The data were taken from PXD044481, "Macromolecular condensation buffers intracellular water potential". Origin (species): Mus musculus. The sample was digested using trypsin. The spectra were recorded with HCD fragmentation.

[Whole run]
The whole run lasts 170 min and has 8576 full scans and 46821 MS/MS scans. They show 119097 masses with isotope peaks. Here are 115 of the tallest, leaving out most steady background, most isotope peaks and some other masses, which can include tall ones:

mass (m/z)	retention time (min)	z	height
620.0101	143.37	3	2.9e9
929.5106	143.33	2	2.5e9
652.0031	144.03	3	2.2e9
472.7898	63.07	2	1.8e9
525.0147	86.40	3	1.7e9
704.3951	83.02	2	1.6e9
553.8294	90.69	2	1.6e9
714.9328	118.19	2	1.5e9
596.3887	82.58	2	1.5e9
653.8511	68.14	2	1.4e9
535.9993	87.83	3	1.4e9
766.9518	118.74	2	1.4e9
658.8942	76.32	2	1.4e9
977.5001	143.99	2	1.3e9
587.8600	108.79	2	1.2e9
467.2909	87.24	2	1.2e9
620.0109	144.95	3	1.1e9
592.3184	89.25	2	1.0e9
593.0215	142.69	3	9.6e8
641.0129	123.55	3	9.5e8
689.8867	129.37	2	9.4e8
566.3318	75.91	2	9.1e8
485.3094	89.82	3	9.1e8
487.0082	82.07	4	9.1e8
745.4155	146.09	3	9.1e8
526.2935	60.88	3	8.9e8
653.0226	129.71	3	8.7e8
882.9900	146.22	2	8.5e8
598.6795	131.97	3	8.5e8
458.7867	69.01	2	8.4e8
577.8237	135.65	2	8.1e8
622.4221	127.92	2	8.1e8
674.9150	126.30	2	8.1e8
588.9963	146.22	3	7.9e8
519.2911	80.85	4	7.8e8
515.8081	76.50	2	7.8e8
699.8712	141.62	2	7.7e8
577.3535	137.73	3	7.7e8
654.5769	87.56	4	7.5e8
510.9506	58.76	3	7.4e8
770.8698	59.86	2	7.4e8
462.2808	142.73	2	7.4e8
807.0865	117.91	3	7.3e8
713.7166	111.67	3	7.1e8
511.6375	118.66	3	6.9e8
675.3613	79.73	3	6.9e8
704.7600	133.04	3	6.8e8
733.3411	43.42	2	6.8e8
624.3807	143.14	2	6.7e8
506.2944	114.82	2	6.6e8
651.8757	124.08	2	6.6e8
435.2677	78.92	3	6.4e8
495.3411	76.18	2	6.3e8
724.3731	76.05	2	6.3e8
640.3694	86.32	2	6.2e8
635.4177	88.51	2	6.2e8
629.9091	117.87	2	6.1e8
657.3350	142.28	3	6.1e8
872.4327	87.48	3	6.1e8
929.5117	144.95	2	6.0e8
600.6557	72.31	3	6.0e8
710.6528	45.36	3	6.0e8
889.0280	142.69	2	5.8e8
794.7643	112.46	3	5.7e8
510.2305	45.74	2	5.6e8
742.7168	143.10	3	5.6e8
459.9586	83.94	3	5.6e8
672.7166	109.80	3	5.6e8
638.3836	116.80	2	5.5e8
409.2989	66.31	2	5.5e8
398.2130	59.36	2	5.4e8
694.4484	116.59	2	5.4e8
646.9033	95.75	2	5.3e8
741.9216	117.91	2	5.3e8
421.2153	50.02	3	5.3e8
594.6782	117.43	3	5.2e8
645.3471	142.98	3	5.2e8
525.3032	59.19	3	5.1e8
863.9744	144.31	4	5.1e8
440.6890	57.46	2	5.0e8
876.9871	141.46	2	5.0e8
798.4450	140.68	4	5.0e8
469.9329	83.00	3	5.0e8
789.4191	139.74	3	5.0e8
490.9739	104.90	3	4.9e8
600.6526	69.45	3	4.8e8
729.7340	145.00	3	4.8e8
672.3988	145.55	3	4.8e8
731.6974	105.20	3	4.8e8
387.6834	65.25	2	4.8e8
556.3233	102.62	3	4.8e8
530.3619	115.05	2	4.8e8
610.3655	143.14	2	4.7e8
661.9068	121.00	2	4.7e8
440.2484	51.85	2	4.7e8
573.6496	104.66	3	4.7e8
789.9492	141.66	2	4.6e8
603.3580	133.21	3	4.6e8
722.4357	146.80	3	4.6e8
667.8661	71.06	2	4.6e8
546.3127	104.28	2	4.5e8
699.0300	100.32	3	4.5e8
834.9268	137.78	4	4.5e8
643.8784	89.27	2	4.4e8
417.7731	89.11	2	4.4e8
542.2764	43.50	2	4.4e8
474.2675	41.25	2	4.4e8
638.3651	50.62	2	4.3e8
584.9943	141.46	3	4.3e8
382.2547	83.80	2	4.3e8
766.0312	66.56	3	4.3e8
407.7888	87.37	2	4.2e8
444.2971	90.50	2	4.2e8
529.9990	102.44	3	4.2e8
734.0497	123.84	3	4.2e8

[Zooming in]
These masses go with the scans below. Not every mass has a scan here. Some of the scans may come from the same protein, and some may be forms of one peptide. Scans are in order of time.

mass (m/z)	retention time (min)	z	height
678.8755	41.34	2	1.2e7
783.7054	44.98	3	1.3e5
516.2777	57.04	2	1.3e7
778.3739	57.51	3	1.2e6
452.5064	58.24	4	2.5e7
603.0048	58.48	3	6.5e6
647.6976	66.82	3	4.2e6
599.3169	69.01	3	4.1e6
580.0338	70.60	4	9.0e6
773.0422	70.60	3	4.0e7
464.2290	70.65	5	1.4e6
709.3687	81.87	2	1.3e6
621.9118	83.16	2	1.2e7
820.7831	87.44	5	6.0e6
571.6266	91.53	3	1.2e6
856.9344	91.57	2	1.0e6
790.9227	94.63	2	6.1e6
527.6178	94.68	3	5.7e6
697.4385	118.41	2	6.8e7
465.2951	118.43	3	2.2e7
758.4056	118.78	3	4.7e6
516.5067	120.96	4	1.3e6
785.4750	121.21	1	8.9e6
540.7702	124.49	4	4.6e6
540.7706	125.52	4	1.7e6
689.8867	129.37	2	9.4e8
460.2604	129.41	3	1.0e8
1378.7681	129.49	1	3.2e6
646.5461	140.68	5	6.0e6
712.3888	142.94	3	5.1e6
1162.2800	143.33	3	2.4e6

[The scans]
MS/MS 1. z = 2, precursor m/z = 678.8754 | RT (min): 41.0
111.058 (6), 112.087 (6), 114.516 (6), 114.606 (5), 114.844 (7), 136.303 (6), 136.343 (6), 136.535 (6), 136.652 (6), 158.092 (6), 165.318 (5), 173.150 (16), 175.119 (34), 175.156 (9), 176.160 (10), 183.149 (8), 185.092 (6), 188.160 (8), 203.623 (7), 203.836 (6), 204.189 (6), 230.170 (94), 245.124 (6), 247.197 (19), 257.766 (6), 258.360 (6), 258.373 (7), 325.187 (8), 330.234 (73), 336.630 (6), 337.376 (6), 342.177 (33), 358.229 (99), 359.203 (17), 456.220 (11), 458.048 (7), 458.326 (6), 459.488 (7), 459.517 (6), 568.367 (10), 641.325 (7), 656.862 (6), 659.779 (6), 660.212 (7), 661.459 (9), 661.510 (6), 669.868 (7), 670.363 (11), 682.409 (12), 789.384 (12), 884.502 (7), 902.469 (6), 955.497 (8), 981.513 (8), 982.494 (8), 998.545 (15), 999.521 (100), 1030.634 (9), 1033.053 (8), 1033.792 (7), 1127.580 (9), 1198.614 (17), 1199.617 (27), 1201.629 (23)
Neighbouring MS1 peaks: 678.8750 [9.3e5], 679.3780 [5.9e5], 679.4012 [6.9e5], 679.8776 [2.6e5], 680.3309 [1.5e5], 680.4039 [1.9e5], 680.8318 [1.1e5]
Best match: [+229.1629]-QPLNTTNPSR [99%]
Marked peaks:
112.087  imm(R-NH3)
158.092  y1-NH3
175.119  y1
185.092  PS internal
230.170  intact tag
245.124  y2-NH3
325.187  PLN internal
330.234  a1
342.177  y3-NH3
358.229  b1
359.203  y3
456.220  y4-NH3
568.367  b3
641.325  PLNTTN internal
669.868  prec-H2O++
670.363  prec-NH3++
682.409  b4
789.384  y7
884.502  b6
902.469  y8
981.513  b7-NH3
982.494  y9-NH3
998.545  b7
999.521  y9

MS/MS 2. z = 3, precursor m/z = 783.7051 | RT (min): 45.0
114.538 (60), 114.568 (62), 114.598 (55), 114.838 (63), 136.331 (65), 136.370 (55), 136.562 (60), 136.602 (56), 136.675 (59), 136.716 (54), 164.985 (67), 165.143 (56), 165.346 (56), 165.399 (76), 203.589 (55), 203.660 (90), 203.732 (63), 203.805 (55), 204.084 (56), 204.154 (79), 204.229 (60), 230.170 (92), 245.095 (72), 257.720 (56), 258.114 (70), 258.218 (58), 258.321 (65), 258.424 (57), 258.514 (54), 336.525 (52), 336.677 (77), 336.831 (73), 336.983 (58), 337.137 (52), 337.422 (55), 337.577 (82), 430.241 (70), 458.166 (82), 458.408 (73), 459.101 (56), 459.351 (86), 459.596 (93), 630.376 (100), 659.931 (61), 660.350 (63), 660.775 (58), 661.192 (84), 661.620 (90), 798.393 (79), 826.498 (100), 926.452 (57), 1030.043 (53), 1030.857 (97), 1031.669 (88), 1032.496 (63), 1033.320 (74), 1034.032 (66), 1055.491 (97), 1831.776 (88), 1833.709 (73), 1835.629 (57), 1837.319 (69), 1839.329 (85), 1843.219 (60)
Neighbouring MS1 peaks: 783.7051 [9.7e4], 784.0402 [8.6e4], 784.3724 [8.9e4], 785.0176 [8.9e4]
Best match: [+229.1629]-HSQTDQEPM[+15.9949]C[+57.0215]PVGM[+15.9949]NK[+229.1629] [60%]
Marked peaks:
230.170  intact tag
630.376  y4-CH4SO
798.393  b5
826.498  y6-CH4SO
926.452  b6
1055.491  b7

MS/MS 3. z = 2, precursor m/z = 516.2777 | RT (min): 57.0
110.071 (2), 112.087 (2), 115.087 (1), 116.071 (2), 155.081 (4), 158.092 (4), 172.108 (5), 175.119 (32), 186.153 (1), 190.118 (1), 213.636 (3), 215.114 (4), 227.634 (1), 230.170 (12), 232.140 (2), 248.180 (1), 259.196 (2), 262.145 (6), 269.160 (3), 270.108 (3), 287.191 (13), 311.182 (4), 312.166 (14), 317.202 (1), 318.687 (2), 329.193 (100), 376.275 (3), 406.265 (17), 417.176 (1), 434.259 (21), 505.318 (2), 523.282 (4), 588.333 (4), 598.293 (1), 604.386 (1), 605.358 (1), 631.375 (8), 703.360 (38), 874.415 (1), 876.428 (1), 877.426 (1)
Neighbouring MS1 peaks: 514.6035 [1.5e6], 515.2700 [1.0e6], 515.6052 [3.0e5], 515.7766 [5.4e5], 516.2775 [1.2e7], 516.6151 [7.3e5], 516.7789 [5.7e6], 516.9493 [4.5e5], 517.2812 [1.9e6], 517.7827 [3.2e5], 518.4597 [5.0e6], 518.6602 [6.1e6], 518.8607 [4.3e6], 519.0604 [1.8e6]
Best match: [+229.1629]-GFPGDPGR [95%]
Marked peaks:
112.087  imm(R-NH3)
155.081  PG internal
158.092  y1-NH3
175.119  y1
215.114  y2-NH3
230.170  intact tag
232.140  y2
259.196  a1
270.108  PGD internal
287.191  b1
311.182  y3-H2O
312.166  y3-NH3
329.193  y3
406.265  a2
417.176  FPGD internal
434.259  b2
588.333  b4
598.293  y6
703.360  b5

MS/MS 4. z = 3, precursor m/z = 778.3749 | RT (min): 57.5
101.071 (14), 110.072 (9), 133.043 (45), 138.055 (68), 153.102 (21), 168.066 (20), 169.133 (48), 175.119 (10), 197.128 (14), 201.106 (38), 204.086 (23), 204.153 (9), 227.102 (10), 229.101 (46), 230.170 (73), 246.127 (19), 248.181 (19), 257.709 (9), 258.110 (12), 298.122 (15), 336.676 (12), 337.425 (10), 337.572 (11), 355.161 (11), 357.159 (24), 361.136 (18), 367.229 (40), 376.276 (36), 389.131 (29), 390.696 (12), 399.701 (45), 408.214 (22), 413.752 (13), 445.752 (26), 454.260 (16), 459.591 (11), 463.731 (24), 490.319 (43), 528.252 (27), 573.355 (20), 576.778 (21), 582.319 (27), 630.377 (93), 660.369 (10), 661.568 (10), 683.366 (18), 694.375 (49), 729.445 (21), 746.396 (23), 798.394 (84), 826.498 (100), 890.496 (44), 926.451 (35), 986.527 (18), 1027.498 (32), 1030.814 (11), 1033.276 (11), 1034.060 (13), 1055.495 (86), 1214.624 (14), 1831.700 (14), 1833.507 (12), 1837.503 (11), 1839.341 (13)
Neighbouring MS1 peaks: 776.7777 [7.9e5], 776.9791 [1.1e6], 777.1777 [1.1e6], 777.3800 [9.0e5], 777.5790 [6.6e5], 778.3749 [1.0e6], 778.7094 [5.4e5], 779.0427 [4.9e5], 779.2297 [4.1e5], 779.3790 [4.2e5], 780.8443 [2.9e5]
Best match: [+229.1629]-HSQTDQEPMC[+57.0215]PVGM[+15.9949]NK[+229.1629] [99%]
Marked peaks:
101.071  imm(Q)
110.072  imm(H)
133.043  imm(C(cam))
230.170  intact tag
355.161  QEP internal
357.159  C[+57.0215]PV internal
367.229  b1
376.276  y1
389.131  PMC[+57.0215] internal
390.696  b5-H2O++
399.701  b5++
413.752  y6-CH4SO++
445.752  y6++
454.260  b2
463.731  b6++
490.319  y2
528.252  b7++
573.355  y3-CH4SO
576.778  b8++
582.319  b3
630.377  y4-CH4SO
683.366  b4
694.375  y4
729.445  y5-CH4SO
798.394  b5
826.498  y6-CH4SO
890.496  y6
926.451  b6
986.527  y7-CH4SO
1027.498  a7
1055.495  b7
1214.624  y9-CH4SO

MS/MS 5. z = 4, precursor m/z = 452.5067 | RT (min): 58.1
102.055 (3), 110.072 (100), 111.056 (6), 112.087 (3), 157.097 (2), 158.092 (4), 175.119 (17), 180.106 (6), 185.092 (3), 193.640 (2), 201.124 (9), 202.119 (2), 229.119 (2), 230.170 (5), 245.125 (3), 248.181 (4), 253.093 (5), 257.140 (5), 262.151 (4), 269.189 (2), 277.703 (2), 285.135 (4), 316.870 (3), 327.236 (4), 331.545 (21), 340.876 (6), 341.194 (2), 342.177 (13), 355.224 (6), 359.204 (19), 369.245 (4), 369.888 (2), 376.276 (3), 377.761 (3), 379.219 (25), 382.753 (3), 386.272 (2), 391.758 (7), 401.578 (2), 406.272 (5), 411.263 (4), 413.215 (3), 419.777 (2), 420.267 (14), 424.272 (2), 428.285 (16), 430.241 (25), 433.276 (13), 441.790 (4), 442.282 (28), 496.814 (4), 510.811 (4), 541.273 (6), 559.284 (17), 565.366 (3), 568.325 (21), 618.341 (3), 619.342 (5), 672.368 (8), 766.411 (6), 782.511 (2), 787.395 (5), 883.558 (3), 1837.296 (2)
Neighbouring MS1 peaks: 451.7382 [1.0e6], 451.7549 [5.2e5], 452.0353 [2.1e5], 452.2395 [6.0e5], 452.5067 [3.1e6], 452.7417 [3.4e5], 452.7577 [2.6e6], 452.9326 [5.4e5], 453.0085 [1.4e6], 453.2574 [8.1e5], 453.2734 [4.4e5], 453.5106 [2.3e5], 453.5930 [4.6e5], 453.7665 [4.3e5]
Best match: [+229.1629]-RPVVTTHDLEAPSR [99%]
Marked peaks:
102.055  imm(E)
110.072  imm(H)
112.087  imm(R-NH3)
157.097  PS-CO internal
158.092  y1-NH3
175.119  y1
180.106  y3++
185.092  PS internal
193.640  b1++
201.124  VT internal
229.119  DL internal
230.170  intact tag
245.125  y2-NH3
253.093  HD internal
262.151  y2
340.876  b7+++
341.194  y3-H2O
342.177  y3-NH3
359.204  y3
379.219  b8+++
382.753  b5-H2O++
386.272  b1
391.758  b5++
413.215  y4-NH3
430.241  y4
433.276  b6-H2O++
442.282  b6++
510.811  b7++
541.273  y5-H2O
559.284  y5
565.366  b3-NH3
568.325  b8++
672.368  y6
782.511  b5
787.395  y7
883.558  b6

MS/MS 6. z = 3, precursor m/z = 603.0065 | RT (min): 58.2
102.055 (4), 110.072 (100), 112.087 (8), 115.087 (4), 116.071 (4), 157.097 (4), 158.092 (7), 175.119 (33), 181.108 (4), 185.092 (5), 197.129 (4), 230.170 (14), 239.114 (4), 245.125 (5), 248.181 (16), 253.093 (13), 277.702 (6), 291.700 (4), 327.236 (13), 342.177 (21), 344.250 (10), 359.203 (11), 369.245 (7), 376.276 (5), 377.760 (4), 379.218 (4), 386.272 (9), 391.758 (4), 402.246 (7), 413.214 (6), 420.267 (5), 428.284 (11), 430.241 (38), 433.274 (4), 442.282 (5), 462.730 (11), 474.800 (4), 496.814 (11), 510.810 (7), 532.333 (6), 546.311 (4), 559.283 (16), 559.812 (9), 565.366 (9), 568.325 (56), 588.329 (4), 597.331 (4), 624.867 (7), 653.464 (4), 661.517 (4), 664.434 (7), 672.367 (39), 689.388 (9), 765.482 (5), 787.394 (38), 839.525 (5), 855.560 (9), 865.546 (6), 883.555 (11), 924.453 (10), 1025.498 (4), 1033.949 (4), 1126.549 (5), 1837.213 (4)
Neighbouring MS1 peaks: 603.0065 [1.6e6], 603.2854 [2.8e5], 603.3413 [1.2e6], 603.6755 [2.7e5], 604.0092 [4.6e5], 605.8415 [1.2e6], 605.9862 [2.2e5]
Same neutral mass as scan 5, at another charge and at about the same time. Shared peaks include that scan's b7++, b8++, y1, y3, y4, y5, y6 and y7.
Best match: [+229.1629]-RPVVTTHDLEAPSR [99%]
Marked peaks:
102.055  imm(E)
110.072  imm(H)
112.087  imm(R-NH3)
157.097  PS-CO internal
158.092  y1-NH3
175.119  y1
185.092  PS internal
197.129  PV internal
230.170  intact tag
239.114  TH internal
245.125  y2-NH3
253.093  HD internal
291.700  b3++
342.177  y3-NH3
359.203  y3
386.272  b1
391.758  b5++
413.214  y4-NH3
430.241  y4
433.274  b6-H2O++
442.282  b6++
462.730  y8++
510.810  b7++
559.283  y5
559.812  b8-NH3++
565.366  b3-NH3
568.325  b8++
597.331  prec-NH3+++
624.867  b9++
664.434  b4-NH3
672.367  y6
689.388  b10++
765.482  b5-NH3
787.394  y7
855.560  a6
865.546  b6-H2O
883.555  b6
924.453  y8
1025.498  y9
1126.549  y10

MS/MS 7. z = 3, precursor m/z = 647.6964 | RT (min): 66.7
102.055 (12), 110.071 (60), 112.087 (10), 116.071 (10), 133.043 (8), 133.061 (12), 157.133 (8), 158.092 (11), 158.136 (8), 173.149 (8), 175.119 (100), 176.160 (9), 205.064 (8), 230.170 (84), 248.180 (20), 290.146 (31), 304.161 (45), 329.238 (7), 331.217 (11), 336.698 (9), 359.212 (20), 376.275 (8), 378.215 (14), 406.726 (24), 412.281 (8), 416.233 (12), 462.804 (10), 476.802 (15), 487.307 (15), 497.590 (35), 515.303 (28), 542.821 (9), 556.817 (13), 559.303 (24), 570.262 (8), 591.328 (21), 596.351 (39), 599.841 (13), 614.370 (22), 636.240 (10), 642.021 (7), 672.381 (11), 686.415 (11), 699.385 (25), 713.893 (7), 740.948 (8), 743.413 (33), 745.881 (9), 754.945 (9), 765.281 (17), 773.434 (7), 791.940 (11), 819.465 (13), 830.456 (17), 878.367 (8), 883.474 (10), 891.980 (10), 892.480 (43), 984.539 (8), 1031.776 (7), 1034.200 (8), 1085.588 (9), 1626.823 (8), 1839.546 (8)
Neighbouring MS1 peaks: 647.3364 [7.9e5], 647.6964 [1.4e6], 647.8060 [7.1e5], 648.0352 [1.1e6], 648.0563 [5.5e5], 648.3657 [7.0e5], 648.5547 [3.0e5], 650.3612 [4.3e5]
Best match: [+229.1629]-EGVVEITGK[+229.1629]HEER [99%]
Marked peaks:
102.055  imm(E)
110.071  imm(H)
112.087  imm(R-NH3)
158.092  y1-NH3
175.119  y1
230.170  intact tag
304.161  y2
331.217  a1
359.212  b1
416.233  b2
487.307  a3
515.303  b3
570.262  y4
591.328  y8-NH3++
599.841  y8++
614.370  b4
642.021  prec-NH3+++
686.415  b9++
713.893  y10++
743.413  b5
754.945  b10++
791.940  y12++
819.465  b11++
984.539  y6
1085.588  y7

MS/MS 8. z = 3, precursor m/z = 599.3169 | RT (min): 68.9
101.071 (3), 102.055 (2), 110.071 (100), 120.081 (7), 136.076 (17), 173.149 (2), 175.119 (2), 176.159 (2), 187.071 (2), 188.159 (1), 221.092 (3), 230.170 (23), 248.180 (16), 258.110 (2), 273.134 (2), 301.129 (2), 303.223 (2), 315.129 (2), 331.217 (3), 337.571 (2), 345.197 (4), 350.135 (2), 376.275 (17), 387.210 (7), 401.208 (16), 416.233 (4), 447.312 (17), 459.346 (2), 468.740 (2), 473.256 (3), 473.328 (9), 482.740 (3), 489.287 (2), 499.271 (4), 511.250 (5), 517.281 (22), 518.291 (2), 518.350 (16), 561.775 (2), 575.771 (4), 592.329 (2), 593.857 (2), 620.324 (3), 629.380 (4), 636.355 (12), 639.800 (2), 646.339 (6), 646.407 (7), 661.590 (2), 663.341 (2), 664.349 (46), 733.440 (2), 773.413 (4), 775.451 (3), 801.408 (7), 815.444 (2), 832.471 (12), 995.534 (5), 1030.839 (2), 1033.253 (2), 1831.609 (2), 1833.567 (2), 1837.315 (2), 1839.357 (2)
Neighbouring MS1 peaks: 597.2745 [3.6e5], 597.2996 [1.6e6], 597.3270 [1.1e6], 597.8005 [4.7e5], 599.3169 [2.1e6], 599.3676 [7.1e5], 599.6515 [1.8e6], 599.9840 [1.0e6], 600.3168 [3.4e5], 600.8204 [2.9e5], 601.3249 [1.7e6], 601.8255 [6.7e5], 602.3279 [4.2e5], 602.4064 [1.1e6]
Best match: [+229.1629]-DATFHYGEQAAK[+229.1629] [99%]
Marked peaks:
101.071  imm(Q)
102.055  imm(E)
110.071  imm(H)
120.081  imm(F)
136.076  imm(Y)
187.071  GE internal
221.092  YG internal
230.170  intact tag
258.110  EQ internal
273.134  HY-CO internal
301.129  HY internal
315.129  GEQ internal
345.197  b1
350.135  YGE internal
376.275  y1
401.208  b5++
416.233  b2
447.312  y2
482.740  b6++
489.287  a3
499.271  b3-H2O
511.250  b7++
517.281  b3
518.350  y3
575.771  b8++
629.380  y4-NH3
636.355  a4
639.800  b9++
646.339  b4-H2O
646.407  y4
664.349  b4
773.413  a5
775.451  y5
801.408  b5
815.444  y6-NH3
832.471  y6
995.534  y7

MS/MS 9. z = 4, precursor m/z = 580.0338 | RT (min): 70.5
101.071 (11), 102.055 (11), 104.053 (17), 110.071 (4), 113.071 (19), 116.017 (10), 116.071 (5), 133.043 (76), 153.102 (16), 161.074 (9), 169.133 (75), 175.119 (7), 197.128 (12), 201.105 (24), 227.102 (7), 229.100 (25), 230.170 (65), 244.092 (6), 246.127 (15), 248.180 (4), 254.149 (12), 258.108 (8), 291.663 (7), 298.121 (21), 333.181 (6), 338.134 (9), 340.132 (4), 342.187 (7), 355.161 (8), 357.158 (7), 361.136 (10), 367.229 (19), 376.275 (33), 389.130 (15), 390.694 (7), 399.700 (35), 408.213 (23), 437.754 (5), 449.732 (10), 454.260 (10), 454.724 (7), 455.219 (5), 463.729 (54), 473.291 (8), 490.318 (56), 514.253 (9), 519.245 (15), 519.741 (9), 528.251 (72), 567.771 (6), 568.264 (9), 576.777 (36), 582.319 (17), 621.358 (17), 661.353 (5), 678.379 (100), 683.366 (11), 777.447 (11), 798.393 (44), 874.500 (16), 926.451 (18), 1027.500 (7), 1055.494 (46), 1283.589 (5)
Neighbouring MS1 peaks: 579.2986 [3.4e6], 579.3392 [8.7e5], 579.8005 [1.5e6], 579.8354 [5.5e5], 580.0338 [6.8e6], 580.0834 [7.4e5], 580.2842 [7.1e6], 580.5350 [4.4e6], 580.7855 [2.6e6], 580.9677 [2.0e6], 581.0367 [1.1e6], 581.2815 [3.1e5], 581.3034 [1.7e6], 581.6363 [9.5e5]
Compared with scan 4, the neutral mass is about 16.00 Da lighter. Recurring here: scan 4's b5++, b6, b6++, b7, b7++, b8++, y1 and y2. Shifted by that mass, divided by the ion's charge: that scan's y4 to 678.379, y6 to 874.500, y6++ to 437.754.
Best match: [+229.1629]-HSQTDQEPMC[+57.0215]PVGMNK[+229.1629] [99%]
Marked peaks:
101.071  imm(Q)
102.055  imm(E)
104.053  imm(M)
110.071  imm(H)
133.043  imm(C(cam))
169.133  PV-CO internal
197.128  PV internal
201.105  PM-CO internal
227.102  EP internal
229.100  PM internal
230.170  intact tag
244.092  DQ internal
254.149  PVG internal
258.108  QE internal
291.663  b3++
333.181  b4-H2O++
342.187  b4++
355.161  QEP internal
357.158  C[+57.0215]PV internal
367.229  b1
376.275  y1
389.130  PMC[+57.0215] internal
390.694  b5-H2O++
399.700  b5++
437.754  y6++
454.260  b2
454.724  b6-H2O++
455.219  b6-NH3++
463.729  b6++
473.291  y2-NH3
490.318  y2
519.245  b7-H2O++
519.741  b7-NH3++
528.251  b7++
567.771  b8-H2O++
568.264  b8-NH3++
576.777  b8++
582.319  b3
621.358  y3
661.353  y4-NH3
678.379  y4
683.366  b4
777.447  y5
798.393  b5
874.500  y6
926.451  b6
1027.500  a7
1055.494  b7
1283.589  b9

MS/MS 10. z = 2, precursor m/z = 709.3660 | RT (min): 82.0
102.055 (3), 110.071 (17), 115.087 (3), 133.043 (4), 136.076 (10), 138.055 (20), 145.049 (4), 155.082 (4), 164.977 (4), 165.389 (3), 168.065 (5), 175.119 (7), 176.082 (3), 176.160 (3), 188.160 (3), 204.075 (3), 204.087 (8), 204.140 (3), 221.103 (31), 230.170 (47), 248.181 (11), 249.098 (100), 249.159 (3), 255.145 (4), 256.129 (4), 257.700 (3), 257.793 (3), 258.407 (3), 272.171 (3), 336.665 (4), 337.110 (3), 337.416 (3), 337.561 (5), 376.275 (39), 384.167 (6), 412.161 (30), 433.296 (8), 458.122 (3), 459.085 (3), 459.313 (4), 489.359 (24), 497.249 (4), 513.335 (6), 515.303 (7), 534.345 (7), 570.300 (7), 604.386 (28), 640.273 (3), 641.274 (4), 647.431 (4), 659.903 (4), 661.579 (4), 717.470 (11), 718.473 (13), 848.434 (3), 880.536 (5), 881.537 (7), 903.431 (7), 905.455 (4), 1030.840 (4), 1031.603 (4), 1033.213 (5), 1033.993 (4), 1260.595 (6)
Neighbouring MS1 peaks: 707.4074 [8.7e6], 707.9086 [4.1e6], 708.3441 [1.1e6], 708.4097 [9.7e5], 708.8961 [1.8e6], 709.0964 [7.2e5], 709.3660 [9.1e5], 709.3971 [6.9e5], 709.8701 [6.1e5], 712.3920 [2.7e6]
Best match: [+229.1629]-GLDGFQ[+0.9840]GPSGPR [65%]
Marked peaks:
175.119  y1
230.170  intact tag
255.145  y2-NH3
272.171  y2
515.303  b3
570.300  y6
848.434  b6
903.431  y9
905.455  b7

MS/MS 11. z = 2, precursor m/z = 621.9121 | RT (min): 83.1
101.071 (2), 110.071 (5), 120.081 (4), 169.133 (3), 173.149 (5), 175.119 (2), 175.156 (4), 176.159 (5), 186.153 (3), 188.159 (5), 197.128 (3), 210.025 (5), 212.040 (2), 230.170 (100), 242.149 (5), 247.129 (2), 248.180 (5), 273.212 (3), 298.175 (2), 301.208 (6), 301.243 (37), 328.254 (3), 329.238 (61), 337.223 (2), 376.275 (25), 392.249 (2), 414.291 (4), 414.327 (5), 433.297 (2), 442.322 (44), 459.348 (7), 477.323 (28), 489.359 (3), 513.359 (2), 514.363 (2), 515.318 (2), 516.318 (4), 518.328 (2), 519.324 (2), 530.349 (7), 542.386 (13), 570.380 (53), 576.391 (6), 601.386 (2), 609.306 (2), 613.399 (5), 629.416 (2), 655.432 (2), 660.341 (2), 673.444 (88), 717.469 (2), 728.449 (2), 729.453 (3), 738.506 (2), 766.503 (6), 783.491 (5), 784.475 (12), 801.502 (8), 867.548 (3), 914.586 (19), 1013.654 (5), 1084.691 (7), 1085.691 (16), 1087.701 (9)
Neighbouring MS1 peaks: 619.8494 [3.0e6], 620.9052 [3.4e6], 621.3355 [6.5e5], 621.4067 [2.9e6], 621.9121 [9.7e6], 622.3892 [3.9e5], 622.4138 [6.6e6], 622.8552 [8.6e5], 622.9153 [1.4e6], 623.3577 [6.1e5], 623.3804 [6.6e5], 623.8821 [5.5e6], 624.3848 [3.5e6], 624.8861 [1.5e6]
Best match: [+229.1629]-VLQPVTK[+229.1629] [99%]
Marked peaks:
101.071  imm(Q)
169.133  PV-CO internal
197.128  PV internal
230.170  intact tag
242.149  LQ internal
298.175  PVT internal
301.243  a1
329.238  b1
337.223  y4++
376.275  y1
392.249  y5-H2O++
414.327  a2
442.322  b2
477.323  y2
542.386  a3
570.380  b3
576.391  y3
613.399  prec-NH3++
655.432  y4-H2O
673.444  y4
738.506  a5
766.503  b5
783.491  y5-H2O
784.475  y5-NH3
801.502  y5
867.548  b6
914.586  y6

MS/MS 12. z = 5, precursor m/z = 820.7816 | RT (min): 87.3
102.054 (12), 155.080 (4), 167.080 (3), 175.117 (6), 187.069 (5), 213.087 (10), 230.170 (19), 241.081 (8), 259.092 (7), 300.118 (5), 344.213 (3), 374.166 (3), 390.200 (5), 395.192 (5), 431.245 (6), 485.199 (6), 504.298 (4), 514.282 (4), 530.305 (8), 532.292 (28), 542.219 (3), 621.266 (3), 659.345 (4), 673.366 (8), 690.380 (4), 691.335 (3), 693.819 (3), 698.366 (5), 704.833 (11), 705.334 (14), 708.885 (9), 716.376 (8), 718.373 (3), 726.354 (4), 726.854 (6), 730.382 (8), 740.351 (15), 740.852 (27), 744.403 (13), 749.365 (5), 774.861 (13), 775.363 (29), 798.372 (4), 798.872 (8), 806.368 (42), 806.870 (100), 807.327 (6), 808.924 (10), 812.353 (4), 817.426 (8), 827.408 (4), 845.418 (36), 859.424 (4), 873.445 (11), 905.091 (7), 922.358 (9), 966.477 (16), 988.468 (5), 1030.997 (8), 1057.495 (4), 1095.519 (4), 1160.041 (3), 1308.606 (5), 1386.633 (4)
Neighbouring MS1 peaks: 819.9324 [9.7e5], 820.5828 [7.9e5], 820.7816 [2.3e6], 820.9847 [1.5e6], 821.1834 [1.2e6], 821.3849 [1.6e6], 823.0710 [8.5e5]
Best match: no reliable match

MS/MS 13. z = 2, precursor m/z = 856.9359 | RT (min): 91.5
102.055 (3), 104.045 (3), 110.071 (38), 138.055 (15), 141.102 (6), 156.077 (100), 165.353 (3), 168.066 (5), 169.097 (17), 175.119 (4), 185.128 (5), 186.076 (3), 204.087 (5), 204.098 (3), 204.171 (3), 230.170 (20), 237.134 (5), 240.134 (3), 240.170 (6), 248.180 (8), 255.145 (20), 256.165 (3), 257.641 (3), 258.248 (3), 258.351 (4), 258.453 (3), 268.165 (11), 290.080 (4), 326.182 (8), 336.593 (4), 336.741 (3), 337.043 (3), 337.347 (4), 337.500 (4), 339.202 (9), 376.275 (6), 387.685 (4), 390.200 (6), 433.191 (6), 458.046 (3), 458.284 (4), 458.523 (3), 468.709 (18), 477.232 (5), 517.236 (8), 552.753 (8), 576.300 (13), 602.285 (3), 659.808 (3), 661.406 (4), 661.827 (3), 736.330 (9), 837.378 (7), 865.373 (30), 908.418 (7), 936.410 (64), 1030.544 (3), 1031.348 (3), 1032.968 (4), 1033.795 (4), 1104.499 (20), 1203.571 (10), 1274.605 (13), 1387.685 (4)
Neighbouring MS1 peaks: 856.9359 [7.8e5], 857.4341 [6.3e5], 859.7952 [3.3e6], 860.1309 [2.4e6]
Best match: [+229.1629]-C[+57.0215]SVC[+57.0215]EAPAVAIAVH [99%]
Marked peaks:
102.055  imm(E)
110.071  imm(H)
141.102  AP-CO internal
156.077  y1
169.097  AP internal
185.128  AI internal
230.170  intact tag
237.134  y2-H2O
240.134  APA internal
255.145  y2
256.165  AIA internal
268.165  PAV internal
290.080  C[+57.0215]E internal
326.182  y3
339.202  APAV internal
390.200  b1
477.232  b2
576.300  b3
736.330  b4
837.378  a5
865.373  b5
908.418  a6
936.410  b6
1104.499  b8
1203.571  b9
1274.605  b10
1387.685  b11

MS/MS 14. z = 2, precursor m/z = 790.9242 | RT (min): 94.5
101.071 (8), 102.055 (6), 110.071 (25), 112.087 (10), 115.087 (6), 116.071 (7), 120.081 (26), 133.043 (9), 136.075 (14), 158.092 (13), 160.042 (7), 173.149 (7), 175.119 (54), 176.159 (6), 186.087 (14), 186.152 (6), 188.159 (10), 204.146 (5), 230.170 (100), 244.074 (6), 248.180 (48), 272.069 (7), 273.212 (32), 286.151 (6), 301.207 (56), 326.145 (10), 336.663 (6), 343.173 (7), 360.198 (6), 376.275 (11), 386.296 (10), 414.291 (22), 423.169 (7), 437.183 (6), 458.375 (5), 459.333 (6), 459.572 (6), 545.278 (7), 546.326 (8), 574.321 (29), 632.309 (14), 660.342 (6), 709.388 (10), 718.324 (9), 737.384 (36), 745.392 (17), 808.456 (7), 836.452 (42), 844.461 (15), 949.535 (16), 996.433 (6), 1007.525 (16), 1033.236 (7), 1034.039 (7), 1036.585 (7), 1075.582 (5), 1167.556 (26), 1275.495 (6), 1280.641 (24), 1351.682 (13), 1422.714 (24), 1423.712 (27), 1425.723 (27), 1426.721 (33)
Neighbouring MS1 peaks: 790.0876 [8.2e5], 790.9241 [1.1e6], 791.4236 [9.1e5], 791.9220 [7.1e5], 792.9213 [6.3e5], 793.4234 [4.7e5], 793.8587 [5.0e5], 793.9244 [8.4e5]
Best match: [+229.1629]-ALC[+57.0215]YVISGQGQR [99%]
Marked peaks:
101.071  imm(Q)
112.087  imm(R-NH3)
133.043  imm(C(cam))
136.075  imm(Y)
158.092  y1-NH3
175.119  y1
186.087  GQ internal
230.170  intact tag
273.212  a1
286.151  y2-NH3
301.207  b1
343.173  y3-NH3
360.198  y3
386.296  a2
414.291  b2
423.169  C[+57.0215]YV internal
437.183  LC[+57.0215]Y internal
545.278  y5
546.326  a3
574.321  b3
632.309  y6
709.388  a4
737.384  b4
745.392  y7
808.456  a5
836.452  b5
844.461  y8
949.535  b6
1007.525  y9
1075.582  b8-H2O
1167.556  y10
1280.641  y11

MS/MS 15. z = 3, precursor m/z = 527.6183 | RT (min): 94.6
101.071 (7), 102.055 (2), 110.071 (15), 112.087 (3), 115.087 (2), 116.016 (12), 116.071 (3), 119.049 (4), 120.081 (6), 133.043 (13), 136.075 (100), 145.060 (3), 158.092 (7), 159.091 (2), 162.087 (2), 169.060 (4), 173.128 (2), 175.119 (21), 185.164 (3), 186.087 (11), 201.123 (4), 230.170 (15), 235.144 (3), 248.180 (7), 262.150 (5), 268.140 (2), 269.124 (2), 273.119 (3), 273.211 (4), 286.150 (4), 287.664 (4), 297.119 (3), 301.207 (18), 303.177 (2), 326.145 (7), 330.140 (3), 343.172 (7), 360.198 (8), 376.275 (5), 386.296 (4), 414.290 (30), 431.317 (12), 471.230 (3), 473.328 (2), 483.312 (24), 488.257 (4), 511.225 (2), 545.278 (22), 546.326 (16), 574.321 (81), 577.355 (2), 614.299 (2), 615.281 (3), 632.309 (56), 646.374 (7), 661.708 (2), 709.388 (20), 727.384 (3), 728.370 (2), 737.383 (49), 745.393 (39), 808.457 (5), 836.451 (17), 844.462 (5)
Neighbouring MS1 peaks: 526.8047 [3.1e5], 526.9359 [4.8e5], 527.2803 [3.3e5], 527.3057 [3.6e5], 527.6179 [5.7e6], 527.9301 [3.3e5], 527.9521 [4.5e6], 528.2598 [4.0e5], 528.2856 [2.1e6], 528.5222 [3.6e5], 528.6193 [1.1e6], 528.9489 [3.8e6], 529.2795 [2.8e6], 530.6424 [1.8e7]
Same neutral mass as scan 14, at another charge and at about the same time. Shared peaks include that scan's b4, b5, y1, y3, y5, y6, y7 and y8.
Best match: [+229.1629]-ALC[+57.0215]YVISGQGQR [99%]
Marked peaks:
101.071  imm(Q)
112.087  imm(R-NH3)
133.043  imm(C(cam))
136.075  imm(Y)
145.060  SG internal
158.092  y1-NH3
173.128  IS-CO internal
175.119  y1
186.087  GQ internal
201.123  IS internal
230.170  intact tag
273.119  SGQ internal
273.211  a1
286.150  y2-NH3
301.207  b1
303.177  y2
330.140  SGQG internal
343.172  y3-NH3
360.198  y3
386.296  a2
414.290  b2
471.230  y4-NH3
488.257  y4
545.278  y5
546.326  a3
574.321  b3
614.299  y6-H2O
615.281  y6-NH3
632.309  y6
709.388  a4
727.384  y7-H2O
728.370  y7-NH3
737.383  b4
745.393  y7
808.457  a5
836.451  b5
844.462  y8

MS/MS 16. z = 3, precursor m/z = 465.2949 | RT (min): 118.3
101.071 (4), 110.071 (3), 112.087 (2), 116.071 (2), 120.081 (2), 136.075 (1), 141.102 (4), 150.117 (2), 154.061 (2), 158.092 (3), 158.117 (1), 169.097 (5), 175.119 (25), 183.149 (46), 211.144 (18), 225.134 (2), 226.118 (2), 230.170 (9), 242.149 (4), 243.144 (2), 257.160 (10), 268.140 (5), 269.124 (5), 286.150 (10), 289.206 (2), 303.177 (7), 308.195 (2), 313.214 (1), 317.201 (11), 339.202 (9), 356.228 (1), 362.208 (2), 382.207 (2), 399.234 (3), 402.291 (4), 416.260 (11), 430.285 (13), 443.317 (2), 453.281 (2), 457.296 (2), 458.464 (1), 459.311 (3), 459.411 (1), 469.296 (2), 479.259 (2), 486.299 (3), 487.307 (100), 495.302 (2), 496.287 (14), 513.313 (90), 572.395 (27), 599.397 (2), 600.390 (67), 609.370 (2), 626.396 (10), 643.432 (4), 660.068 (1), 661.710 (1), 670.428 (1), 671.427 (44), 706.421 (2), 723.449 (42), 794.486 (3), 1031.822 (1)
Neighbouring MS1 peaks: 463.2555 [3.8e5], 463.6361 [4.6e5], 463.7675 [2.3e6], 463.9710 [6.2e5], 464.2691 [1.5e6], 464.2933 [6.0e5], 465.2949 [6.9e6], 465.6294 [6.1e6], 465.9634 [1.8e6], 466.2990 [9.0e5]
Best match: [+229.1629]-SLGIAPLPLQR [99%]
Marked peaks:
101.071  imm(Q)
112.087  imm(R-NH3)
141.102  AP-CO internal
158.092  y1-NH3
169.097  AP internal
175.119  y1
183.149  PL-CO internal
211.144  PL internal
230.170  intact tag
242.149  LQ internal
257.160  y4++
286.150  y2-NH3
289.206  a1
303.177  y2
308.195  PLP internal
317.201  b1
339.202  PLQ internal
399.234  y3-NH3
402.291  a2
416.260  y3
430.285  b2
459.311  a3
469.296  b3-H2O
487.307  b3
495.302  y4-H2O
496.287  y4-NH3
513.313  y4
572.395  a4
600.390  b4
609.370  y5-NH3
626.396  y5
643.432  a5
671.427  b5
706.421  y6-NH3
723.449  y6
794.486  y7

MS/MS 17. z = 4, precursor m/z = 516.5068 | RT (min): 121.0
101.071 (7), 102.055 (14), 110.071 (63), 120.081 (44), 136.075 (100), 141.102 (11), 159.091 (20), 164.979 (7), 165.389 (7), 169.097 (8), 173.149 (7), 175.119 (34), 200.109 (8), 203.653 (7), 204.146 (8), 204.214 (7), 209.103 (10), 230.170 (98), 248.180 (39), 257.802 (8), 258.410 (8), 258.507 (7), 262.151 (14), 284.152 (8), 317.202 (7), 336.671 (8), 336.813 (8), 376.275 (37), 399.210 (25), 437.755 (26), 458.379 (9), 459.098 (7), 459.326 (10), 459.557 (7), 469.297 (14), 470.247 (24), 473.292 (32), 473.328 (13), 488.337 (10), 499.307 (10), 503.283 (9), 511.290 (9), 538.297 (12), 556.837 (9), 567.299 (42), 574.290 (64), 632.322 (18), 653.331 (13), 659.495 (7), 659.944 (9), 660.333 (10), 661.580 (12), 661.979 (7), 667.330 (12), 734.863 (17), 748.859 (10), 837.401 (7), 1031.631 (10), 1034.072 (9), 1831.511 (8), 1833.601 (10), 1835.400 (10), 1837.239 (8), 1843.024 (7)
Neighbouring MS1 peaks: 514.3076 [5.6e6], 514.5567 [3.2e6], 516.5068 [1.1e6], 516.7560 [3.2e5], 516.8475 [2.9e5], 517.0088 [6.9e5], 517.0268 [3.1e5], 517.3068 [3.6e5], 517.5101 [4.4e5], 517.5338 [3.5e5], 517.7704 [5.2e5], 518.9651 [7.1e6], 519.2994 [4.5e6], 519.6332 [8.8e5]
Best match: [+229.1629]-SWEPFRDWYPAHSR [99%]
Marked peaks:
102.055  imm(E)
110.071  imm(H)
120.081  imm(F)
136.075  imm(Y)
141.102  PA-CO internal
159.091  imm(W)
169.097  PA internal
175.119  y1
200.109  y3++
209.103  AH internal
230.170  intact tag
262.151  y2
284.152  y5++
317.202  b1
399.210  y3
470.247  y4
503.283  b2
567.299  y5
574.290  b7++
632.322  b3
667.330  b8++
748.859  b9++

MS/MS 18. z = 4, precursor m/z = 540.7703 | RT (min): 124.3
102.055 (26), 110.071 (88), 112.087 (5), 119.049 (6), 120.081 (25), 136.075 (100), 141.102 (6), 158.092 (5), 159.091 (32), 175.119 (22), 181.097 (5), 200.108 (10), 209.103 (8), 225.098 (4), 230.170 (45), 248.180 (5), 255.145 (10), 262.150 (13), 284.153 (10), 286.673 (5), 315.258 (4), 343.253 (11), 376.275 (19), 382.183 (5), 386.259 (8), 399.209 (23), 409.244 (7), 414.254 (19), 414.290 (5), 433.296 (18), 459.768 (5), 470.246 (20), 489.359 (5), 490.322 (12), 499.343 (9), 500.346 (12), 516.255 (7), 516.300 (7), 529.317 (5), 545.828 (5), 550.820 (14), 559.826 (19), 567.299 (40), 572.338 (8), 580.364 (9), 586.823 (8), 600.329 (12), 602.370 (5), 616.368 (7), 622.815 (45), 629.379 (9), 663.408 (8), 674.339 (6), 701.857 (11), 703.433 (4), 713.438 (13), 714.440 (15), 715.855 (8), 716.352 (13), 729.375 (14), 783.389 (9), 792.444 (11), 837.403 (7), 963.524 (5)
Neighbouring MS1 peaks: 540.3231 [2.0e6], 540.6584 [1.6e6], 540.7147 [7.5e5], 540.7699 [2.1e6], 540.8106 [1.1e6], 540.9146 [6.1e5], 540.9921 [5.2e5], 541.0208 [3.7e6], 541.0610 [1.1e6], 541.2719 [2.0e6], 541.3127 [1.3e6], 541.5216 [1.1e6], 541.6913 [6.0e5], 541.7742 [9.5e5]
Against scan 17, the neutral mass is about 97.05 Da heavier. Shared peaks include that scan's y1, y2, y3, y3++, y4, y5 and y5++. Moved by the same mass, divided by the ion's charge: scan 17's b1 to 414.254 (b2 here), b2 to 600.329 (b3 here), b3 to 729.375 (b4 here), b7++ to 622.815 (b8++ here), b8++ to 715.855 (b9++ here).
Best match: [+229.1629]-PSWEPFRDWYPAHSR [99%]
Marked peaks:
102.055  imm(E)
110.071  imm(H)
112.087  imm(R-NH3)
120.081  imm(F)
136.075  imm(Y)
158.092  y1-NH3
159.091  imm(W)
175.119  y1
200.108  y3++
209.103  AH internal
225.098  HS internal
230.170  intact tag
262.150  y2
284.153  y5++
382.183  y3-NH3
386.259  a2
399.209  y3
414.254  b2
470.246  y4
516.255  PFRD internal
567.299  y5
572.338  a3
600.329  b3
622.815  b8++
715.855  b9++
716.352  y11++
729.375  b4
837.403  b11-NH3++

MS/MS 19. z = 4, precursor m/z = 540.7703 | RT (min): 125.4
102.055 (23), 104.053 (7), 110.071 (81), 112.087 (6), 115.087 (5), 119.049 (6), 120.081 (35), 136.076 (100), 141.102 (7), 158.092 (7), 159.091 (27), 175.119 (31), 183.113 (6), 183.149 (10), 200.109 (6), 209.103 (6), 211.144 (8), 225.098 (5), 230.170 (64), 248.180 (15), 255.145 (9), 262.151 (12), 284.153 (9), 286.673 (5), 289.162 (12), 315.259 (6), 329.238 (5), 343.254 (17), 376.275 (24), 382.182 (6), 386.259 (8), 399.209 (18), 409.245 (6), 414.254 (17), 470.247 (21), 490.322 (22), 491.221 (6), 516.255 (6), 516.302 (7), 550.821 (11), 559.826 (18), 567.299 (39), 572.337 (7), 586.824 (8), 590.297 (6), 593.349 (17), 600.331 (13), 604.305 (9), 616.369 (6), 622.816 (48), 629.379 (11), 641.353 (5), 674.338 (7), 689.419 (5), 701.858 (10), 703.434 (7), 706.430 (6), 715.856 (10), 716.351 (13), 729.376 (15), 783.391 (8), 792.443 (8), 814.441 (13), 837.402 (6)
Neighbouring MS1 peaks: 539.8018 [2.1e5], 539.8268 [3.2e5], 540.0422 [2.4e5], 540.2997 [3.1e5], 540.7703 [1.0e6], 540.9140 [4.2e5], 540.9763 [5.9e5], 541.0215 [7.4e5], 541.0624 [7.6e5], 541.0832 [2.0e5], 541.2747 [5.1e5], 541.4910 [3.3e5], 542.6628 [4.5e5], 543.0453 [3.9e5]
The same precursor as scan 18. Shared peaks include that scan's y1, y2, y3, y3++, y4, y5, y5++ and y11++.
Best match: [+229.1629]-PSWEPFRDWYPAHSR [99%]
Marked peaks:
102.055  imm(E)
110.071  imm(H)
112.087  imm(R-NH3)
120.081  imm(F)
136.076  imm(Y)
158.092  y1-NH3
159.091  imm(W)
175.119  y1
200.109  y3++
209.103  AH internal
225.098  HS internal
230.170  intact tag
262.151  y2
284.153  y5++
382.182  y3-NH3
386.259  a2
399.209  y3
414.254  b2
470.247  y4
516.255  PFRD internal
567.299  y5
572.337  a3
600.331  b3
622.816  b8++
715.856  b9++
716.351  y11++
729.376  b4
837.402  b11-NH3++

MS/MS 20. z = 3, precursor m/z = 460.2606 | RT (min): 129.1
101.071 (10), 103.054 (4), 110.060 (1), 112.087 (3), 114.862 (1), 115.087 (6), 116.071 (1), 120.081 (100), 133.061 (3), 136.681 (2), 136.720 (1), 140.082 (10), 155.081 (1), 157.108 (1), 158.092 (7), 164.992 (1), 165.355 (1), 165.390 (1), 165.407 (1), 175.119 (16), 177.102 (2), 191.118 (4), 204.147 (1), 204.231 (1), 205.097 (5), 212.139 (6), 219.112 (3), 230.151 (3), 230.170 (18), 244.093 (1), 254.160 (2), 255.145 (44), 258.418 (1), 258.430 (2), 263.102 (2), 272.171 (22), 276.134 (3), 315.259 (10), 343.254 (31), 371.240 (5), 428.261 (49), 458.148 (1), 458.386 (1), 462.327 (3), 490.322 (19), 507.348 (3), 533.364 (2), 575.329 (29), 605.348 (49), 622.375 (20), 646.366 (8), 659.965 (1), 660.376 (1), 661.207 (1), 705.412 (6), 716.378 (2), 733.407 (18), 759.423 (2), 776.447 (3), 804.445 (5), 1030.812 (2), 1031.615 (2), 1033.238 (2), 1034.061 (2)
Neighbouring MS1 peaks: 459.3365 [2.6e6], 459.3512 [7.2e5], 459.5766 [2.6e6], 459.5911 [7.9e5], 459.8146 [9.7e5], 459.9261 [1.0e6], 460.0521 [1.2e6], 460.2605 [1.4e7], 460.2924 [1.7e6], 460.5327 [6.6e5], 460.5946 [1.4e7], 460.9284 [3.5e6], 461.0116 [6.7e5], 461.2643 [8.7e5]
Best match: [+229.1629]-LFDQAFGVPR [99%]
Marked peaks:
101.071  imm(Q)
112.087  imm(R-NH3)
120.081  imm(F)
157.108  y1-H2O
158.092  y1-NH3
175.119  y1
177.102  FG-CO internal
191.118  AF-CO internal
205.097  FG internal
219.112  AF internal
230.170  intact tag
244.093  DQ internal
254.160  y2-H2O
255.145  y2-NH3
263.102  FD internal
272.171  y2
276.134  AFG internal
315.259  a1
343.254  b1
371.240  y3
428.261  y4
462.327  a2
490.322  b2
575.329  y5
605.348  b3
646.366  y6
705.412  a4
716.378  b4-NH3
733.407  b4
776.447  a5
804.445  b5

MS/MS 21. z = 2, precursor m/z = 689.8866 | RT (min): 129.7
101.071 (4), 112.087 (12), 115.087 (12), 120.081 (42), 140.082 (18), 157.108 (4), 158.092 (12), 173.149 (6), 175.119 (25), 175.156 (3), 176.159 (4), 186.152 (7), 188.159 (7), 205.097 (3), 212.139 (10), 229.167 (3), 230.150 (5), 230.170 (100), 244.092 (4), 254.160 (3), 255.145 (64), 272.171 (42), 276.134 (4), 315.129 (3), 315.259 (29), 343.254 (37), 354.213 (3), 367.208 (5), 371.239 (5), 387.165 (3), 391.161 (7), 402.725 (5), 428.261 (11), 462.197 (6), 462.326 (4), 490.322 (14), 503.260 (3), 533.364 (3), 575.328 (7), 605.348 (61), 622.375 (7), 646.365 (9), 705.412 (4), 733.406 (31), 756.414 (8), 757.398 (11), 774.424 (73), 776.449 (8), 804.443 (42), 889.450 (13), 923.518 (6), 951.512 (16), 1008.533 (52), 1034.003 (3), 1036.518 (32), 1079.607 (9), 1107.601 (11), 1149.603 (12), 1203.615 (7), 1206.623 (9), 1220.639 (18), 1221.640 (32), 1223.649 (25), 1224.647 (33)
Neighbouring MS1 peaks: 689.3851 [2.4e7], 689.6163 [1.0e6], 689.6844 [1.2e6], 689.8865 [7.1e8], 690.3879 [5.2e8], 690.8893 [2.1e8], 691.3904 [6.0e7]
The same neutral mass as scan 20, at another charge. Recurring here: that scan's b4, b5, y1, y2, y3, y4, y5 and y6.
Best match: [+229.1629]-LFDQAFGVPR [99%]
Marked peaks:
101.071  imm(Q)
112.087  imm(R-NH3)
120.081  imm(F)
157.108  y1-H2O
158.092  y1-NH3
175.119  y1
205.097  FG internal
230.170  intact tag
244.092  DQ internal
254.160  y2-H2O
255.145  y2-NH3
272.171  y2
276.134  AFG internal
315.129  DQA internal
315.259  a1
343.254  b1
354.213  y3-NH3
371.239  y3
391.161  FDQ internal
428.261  y4
462.197  FDQA internal
462.326  a2
490.322  b2
575.328  y5
605.348  b3
646.365  y6
705.412  a4
733.406  b4
757.398  y7-NH3
774.424  y7
776.449  a5
804.443  b5
889.450  y8
923.518  a6
951.512  b6
1008.533  b7
1036.518  y9
1079.607  a8
1107.601  b8

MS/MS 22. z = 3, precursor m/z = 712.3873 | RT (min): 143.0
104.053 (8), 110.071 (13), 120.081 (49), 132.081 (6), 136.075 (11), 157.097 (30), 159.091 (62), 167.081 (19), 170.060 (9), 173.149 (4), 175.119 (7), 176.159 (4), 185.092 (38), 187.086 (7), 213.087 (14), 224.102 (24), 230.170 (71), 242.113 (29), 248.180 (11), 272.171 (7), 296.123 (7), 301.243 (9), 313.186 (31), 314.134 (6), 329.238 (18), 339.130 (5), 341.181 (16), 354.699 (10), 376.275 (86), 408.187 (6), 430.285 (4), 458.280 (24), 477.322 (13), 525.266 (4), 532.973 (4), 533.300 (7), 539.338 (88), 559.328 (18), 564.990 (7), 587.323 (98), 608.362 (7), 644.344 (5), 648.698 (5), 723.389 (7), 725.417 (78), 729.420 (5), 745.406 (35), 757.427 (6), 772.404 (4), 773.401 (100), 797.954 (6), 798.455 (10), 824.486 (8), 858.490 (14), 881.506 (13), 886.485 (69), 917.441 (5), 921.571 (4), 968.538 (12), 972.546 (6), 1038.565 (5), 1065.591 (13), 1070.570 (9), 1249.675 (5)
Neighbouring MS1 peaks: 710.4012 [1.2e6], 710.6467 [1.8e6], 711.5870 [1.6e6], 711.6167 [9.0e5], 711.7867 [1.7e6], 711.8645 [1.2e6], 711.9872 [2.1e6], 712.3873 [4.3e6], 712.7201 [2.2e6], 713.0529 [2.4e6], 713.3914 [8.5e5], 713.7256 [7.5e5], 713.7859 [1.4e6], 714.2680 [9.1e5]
Best match: [+229.1629]-VEEWLPSPSGVWYK[+229.1629] [99%]
Marked peaks:
136.075  imm(Y)
157.097  GV internal
159.091  imm(W)
167.081  PS-H2O internal
185.092  PS internal
224.102  PSG-H2O internal
230.170  intact tag
242.113  PSG internal
301.243  a1
329.238  b1
341.181  PSGV internal
354.699  y3-NH3++
376.275  y1
430.285  a2
458.280  b2
525.266  PSPSGV internal
533.300  y7++
539.338  y2
559.328  a3
587.323  b3
725.417  y3
745.406  a4
773.401  b4
824.486  y4
858.490  a5
881.506  y5
886.485  b5
968.538  y6
1065.591  y7
1070.570  b7
1249.675  y9

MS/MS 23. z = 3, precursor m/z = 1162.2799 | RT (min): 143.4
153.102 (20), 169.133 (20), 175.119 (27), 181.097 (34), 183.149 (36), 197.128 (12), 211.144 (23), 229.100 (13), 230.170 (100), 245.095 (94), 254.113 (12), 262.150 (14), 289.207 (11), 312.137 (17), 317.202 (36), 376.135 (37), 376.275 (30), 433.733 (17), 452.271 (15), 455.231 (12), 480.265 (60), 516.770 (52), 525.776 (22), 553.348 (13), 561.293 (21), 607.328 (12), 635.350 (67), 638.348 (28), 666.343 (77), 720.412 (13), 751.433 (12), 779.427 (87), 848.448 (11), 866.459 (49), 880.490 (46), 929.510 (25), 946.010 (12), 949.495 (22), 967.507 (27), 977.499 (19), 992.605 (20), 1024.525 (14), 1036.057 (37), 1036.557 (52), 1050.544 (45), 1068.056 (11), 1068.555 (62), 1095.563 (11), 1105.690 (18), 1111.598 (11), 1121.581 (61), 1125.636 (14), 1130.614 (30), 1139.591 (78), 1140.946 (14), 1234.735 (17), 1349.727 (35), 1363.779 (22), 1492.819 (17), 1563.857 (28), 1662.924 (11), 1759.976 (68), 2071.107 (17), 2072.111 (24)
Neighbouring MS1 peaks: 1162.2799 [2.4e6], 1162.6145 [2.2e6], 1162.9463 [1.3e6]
Best match: [+229.1629]-SYWLSTTAPLPM[+15.9949]MPVAEEEIK[+229.1629]PYISR with an M+1 precursor [55%]; else [+229.1629]-SYWLSTTAPLP[+15.9949]MMPVAEEEIK[+229.1629]PYISR with an M+1 precursor [30%]; else [+229.1629]-SYWLSTTAPLPMM[+15.9949]PVAEEEIK[+229.1629]PYISR with an M+1 precursor [10%]
The site of the modification is ambiguous.
Marked peaks under the best match:
169.133  PV-CO internal
175.119  y1
183.149  PL-CO internal
197.128  PV internal
211.144  PL internal
229.100  MP internal
230.170  intact tag
245.095  PM[+15.9949] internal
262.150  y2
289.207  a1
317.202  b1
376.135  PM[+15.9949]M internal
452.271  a2
455.231  PLPM[+15.9949] internal
480.265  b2
553.348  y7++
635.350  y5
638.348  a3
666.343  b3
751.433  a4
779.427  b4
848.448  b5-H2O
866.459  b5
880.490  y13++
946.010  y14++
949.495  b6-H2O
967.507  b6
992.605  y6
1036.057  y16-CH4SO++
1036.557  y16-CH4SO++ isotope
1050.544  b7-H2O
1068.056  y16++
1068.555  b7
1105.690  y7
1111.598  a8
1121.581  b8-H2O
1139.591  b8
1234.735  y8
1349.727  b10
1363.779  y9
1492.819  y10
1563.857  y11
1662.924  y12
1759.976  y13
2071.107  y16-CH4SO
2072.111  y16-CH4SO isotope

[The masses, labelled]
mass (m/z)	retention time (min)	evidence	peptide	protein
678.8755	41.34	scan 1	[+229.1629]-QPLNTTNPSR	Map1s
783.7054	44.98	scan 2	[+229.1629]-HSQTDQEPM[+15.9949]C[+57.0215]PVGM[+15.9949]NK[+229.1629] (uncertain)	Col4a2, if the peptide is right
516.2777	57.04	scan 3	[+229.1629]-GFPGDPGR	Col4a2
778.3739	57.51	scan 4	[+229.1629]-HSQTDQEPMC[+57.0215]PVGM[+15.9949]NK[+229.1629]	Col4a2
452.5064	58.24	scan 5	[+229.1629]-RPVVTTHDLEAPSR	Map1s
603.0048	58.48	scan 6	[+229.1629]-RPVVTTHDLEAPSR	Map1s
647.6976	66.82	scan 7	[+229.1629]-EGVVEITGK[+229.1629]HEER	Hspb1
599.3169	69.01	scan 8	[+229.1629]-DATFHYGEQAAK[+229.1629]	Igsf3
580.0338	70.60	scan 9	[+229.1629]-HSQTDQEPMC[+57.0215]PVGMNK[+229.1629]	Col4a2
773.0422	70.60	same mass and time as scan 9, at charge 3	[+229.1629]-HSQTDQEPMC[+57.0215]PVGMNK[+229.1629]	Col4a2
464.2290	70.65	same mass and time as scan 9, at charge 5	[+229.1629]-HSQTDQEPMC[+57.0215]PVGMNK[+229.1629]	Col4a2
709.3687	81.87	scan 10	[+229.1629]-GLDGFQ[+0.9840]GPSGPR (uncertain)	Col4a2, if the peptide is right
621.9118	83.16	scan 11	[+229.1629]-VLQPVTK[+229.1629]	Igsf3
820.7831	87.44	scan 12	unlabelled	-
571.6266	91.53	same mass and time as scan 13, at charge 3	[+229.1629]-C[+57.0215]SVC[+57.0215]EAPAVAIAVH	Col4a2
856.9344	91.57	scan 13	[+229.1629]-C[+57.0215]SVC[+57.0215]EAPAVAIAVH	Col4a2
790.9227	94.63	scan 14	[+229.1629]-ALC[+57.0215]YVISGQGQR	Map1s
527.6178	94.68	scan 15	[+229.1629]-ALC[+57.0215]YVISGQGQR	Map1s
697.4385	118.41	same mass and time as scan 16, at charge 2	[+229.1629]-SLGIAPLPLQR	Map1s
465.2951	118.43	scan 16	[+229.1629]-SLGIAPLPLQR	Map1s
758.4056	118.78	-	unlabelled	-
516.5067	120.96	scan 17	[+229.1629]-SWEPFRDWYPAHSR	Hspb1
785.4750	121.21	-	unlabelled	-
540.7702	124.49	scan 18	[+229.1629]-PSWEPFRDWYPAHSR	Hspb1
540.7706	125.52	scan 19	[+229.1629]-PSWEPFRDWYPAHSR	Hspb1
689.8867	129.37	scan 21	[+229.1629]-LFDQAFGVPR	Hspb1
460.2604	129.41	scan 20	[+229.1629]-LFDQAFGVPR	Hspb1
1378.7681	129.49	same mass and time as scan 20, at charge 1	[+229.1629]-LFDQAFGVPR	Hspb1
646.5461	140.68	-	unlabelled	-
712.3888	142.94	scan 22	[+229.1629]-VEEWLPSPSGVWYK[+229.1629]	Igsf3
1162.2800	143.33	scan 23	[+229.1629]-SYWLSTTAPLPM[+15.9949]MPVAEEEIK[+229.1629]PYISR with an M+1 precursor (site uncertain)	Col4a2

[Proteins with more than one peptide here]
- Scans 1, 5, 6, 14, 15 and 16: 4 peptides of Microtubule-associated protein 1S (Map1s, Q8C052). These scans cover residues 357-367, 446-459, 767-776 and 887-898 of its 973 residues.
- Scans 3, 4, 9, 13 and 23: 4 peptides of Collagen alpha-2(IV) chain (Col4a2, P08122). These scans cover residues 715-722, 1490-1505 and 1559-1598 of its 1707 residues. Scans 2 and 10 may belong here too.
- Scans 7, 17, 18, 19, 20 and 21: 4 peptides of Heat shock protein beta-1 (Hspb1, P14602). These scans cover residues 14-38 and 119-131 of its 209 residues.
- Scans 8, 11 and 22: 3 peptides of Immunoglobulin superfamily member 3 (Igsf3, Q6ZQA6). These scans cover residues 673-679, 873-884 and 920-933 of its 1194 residues.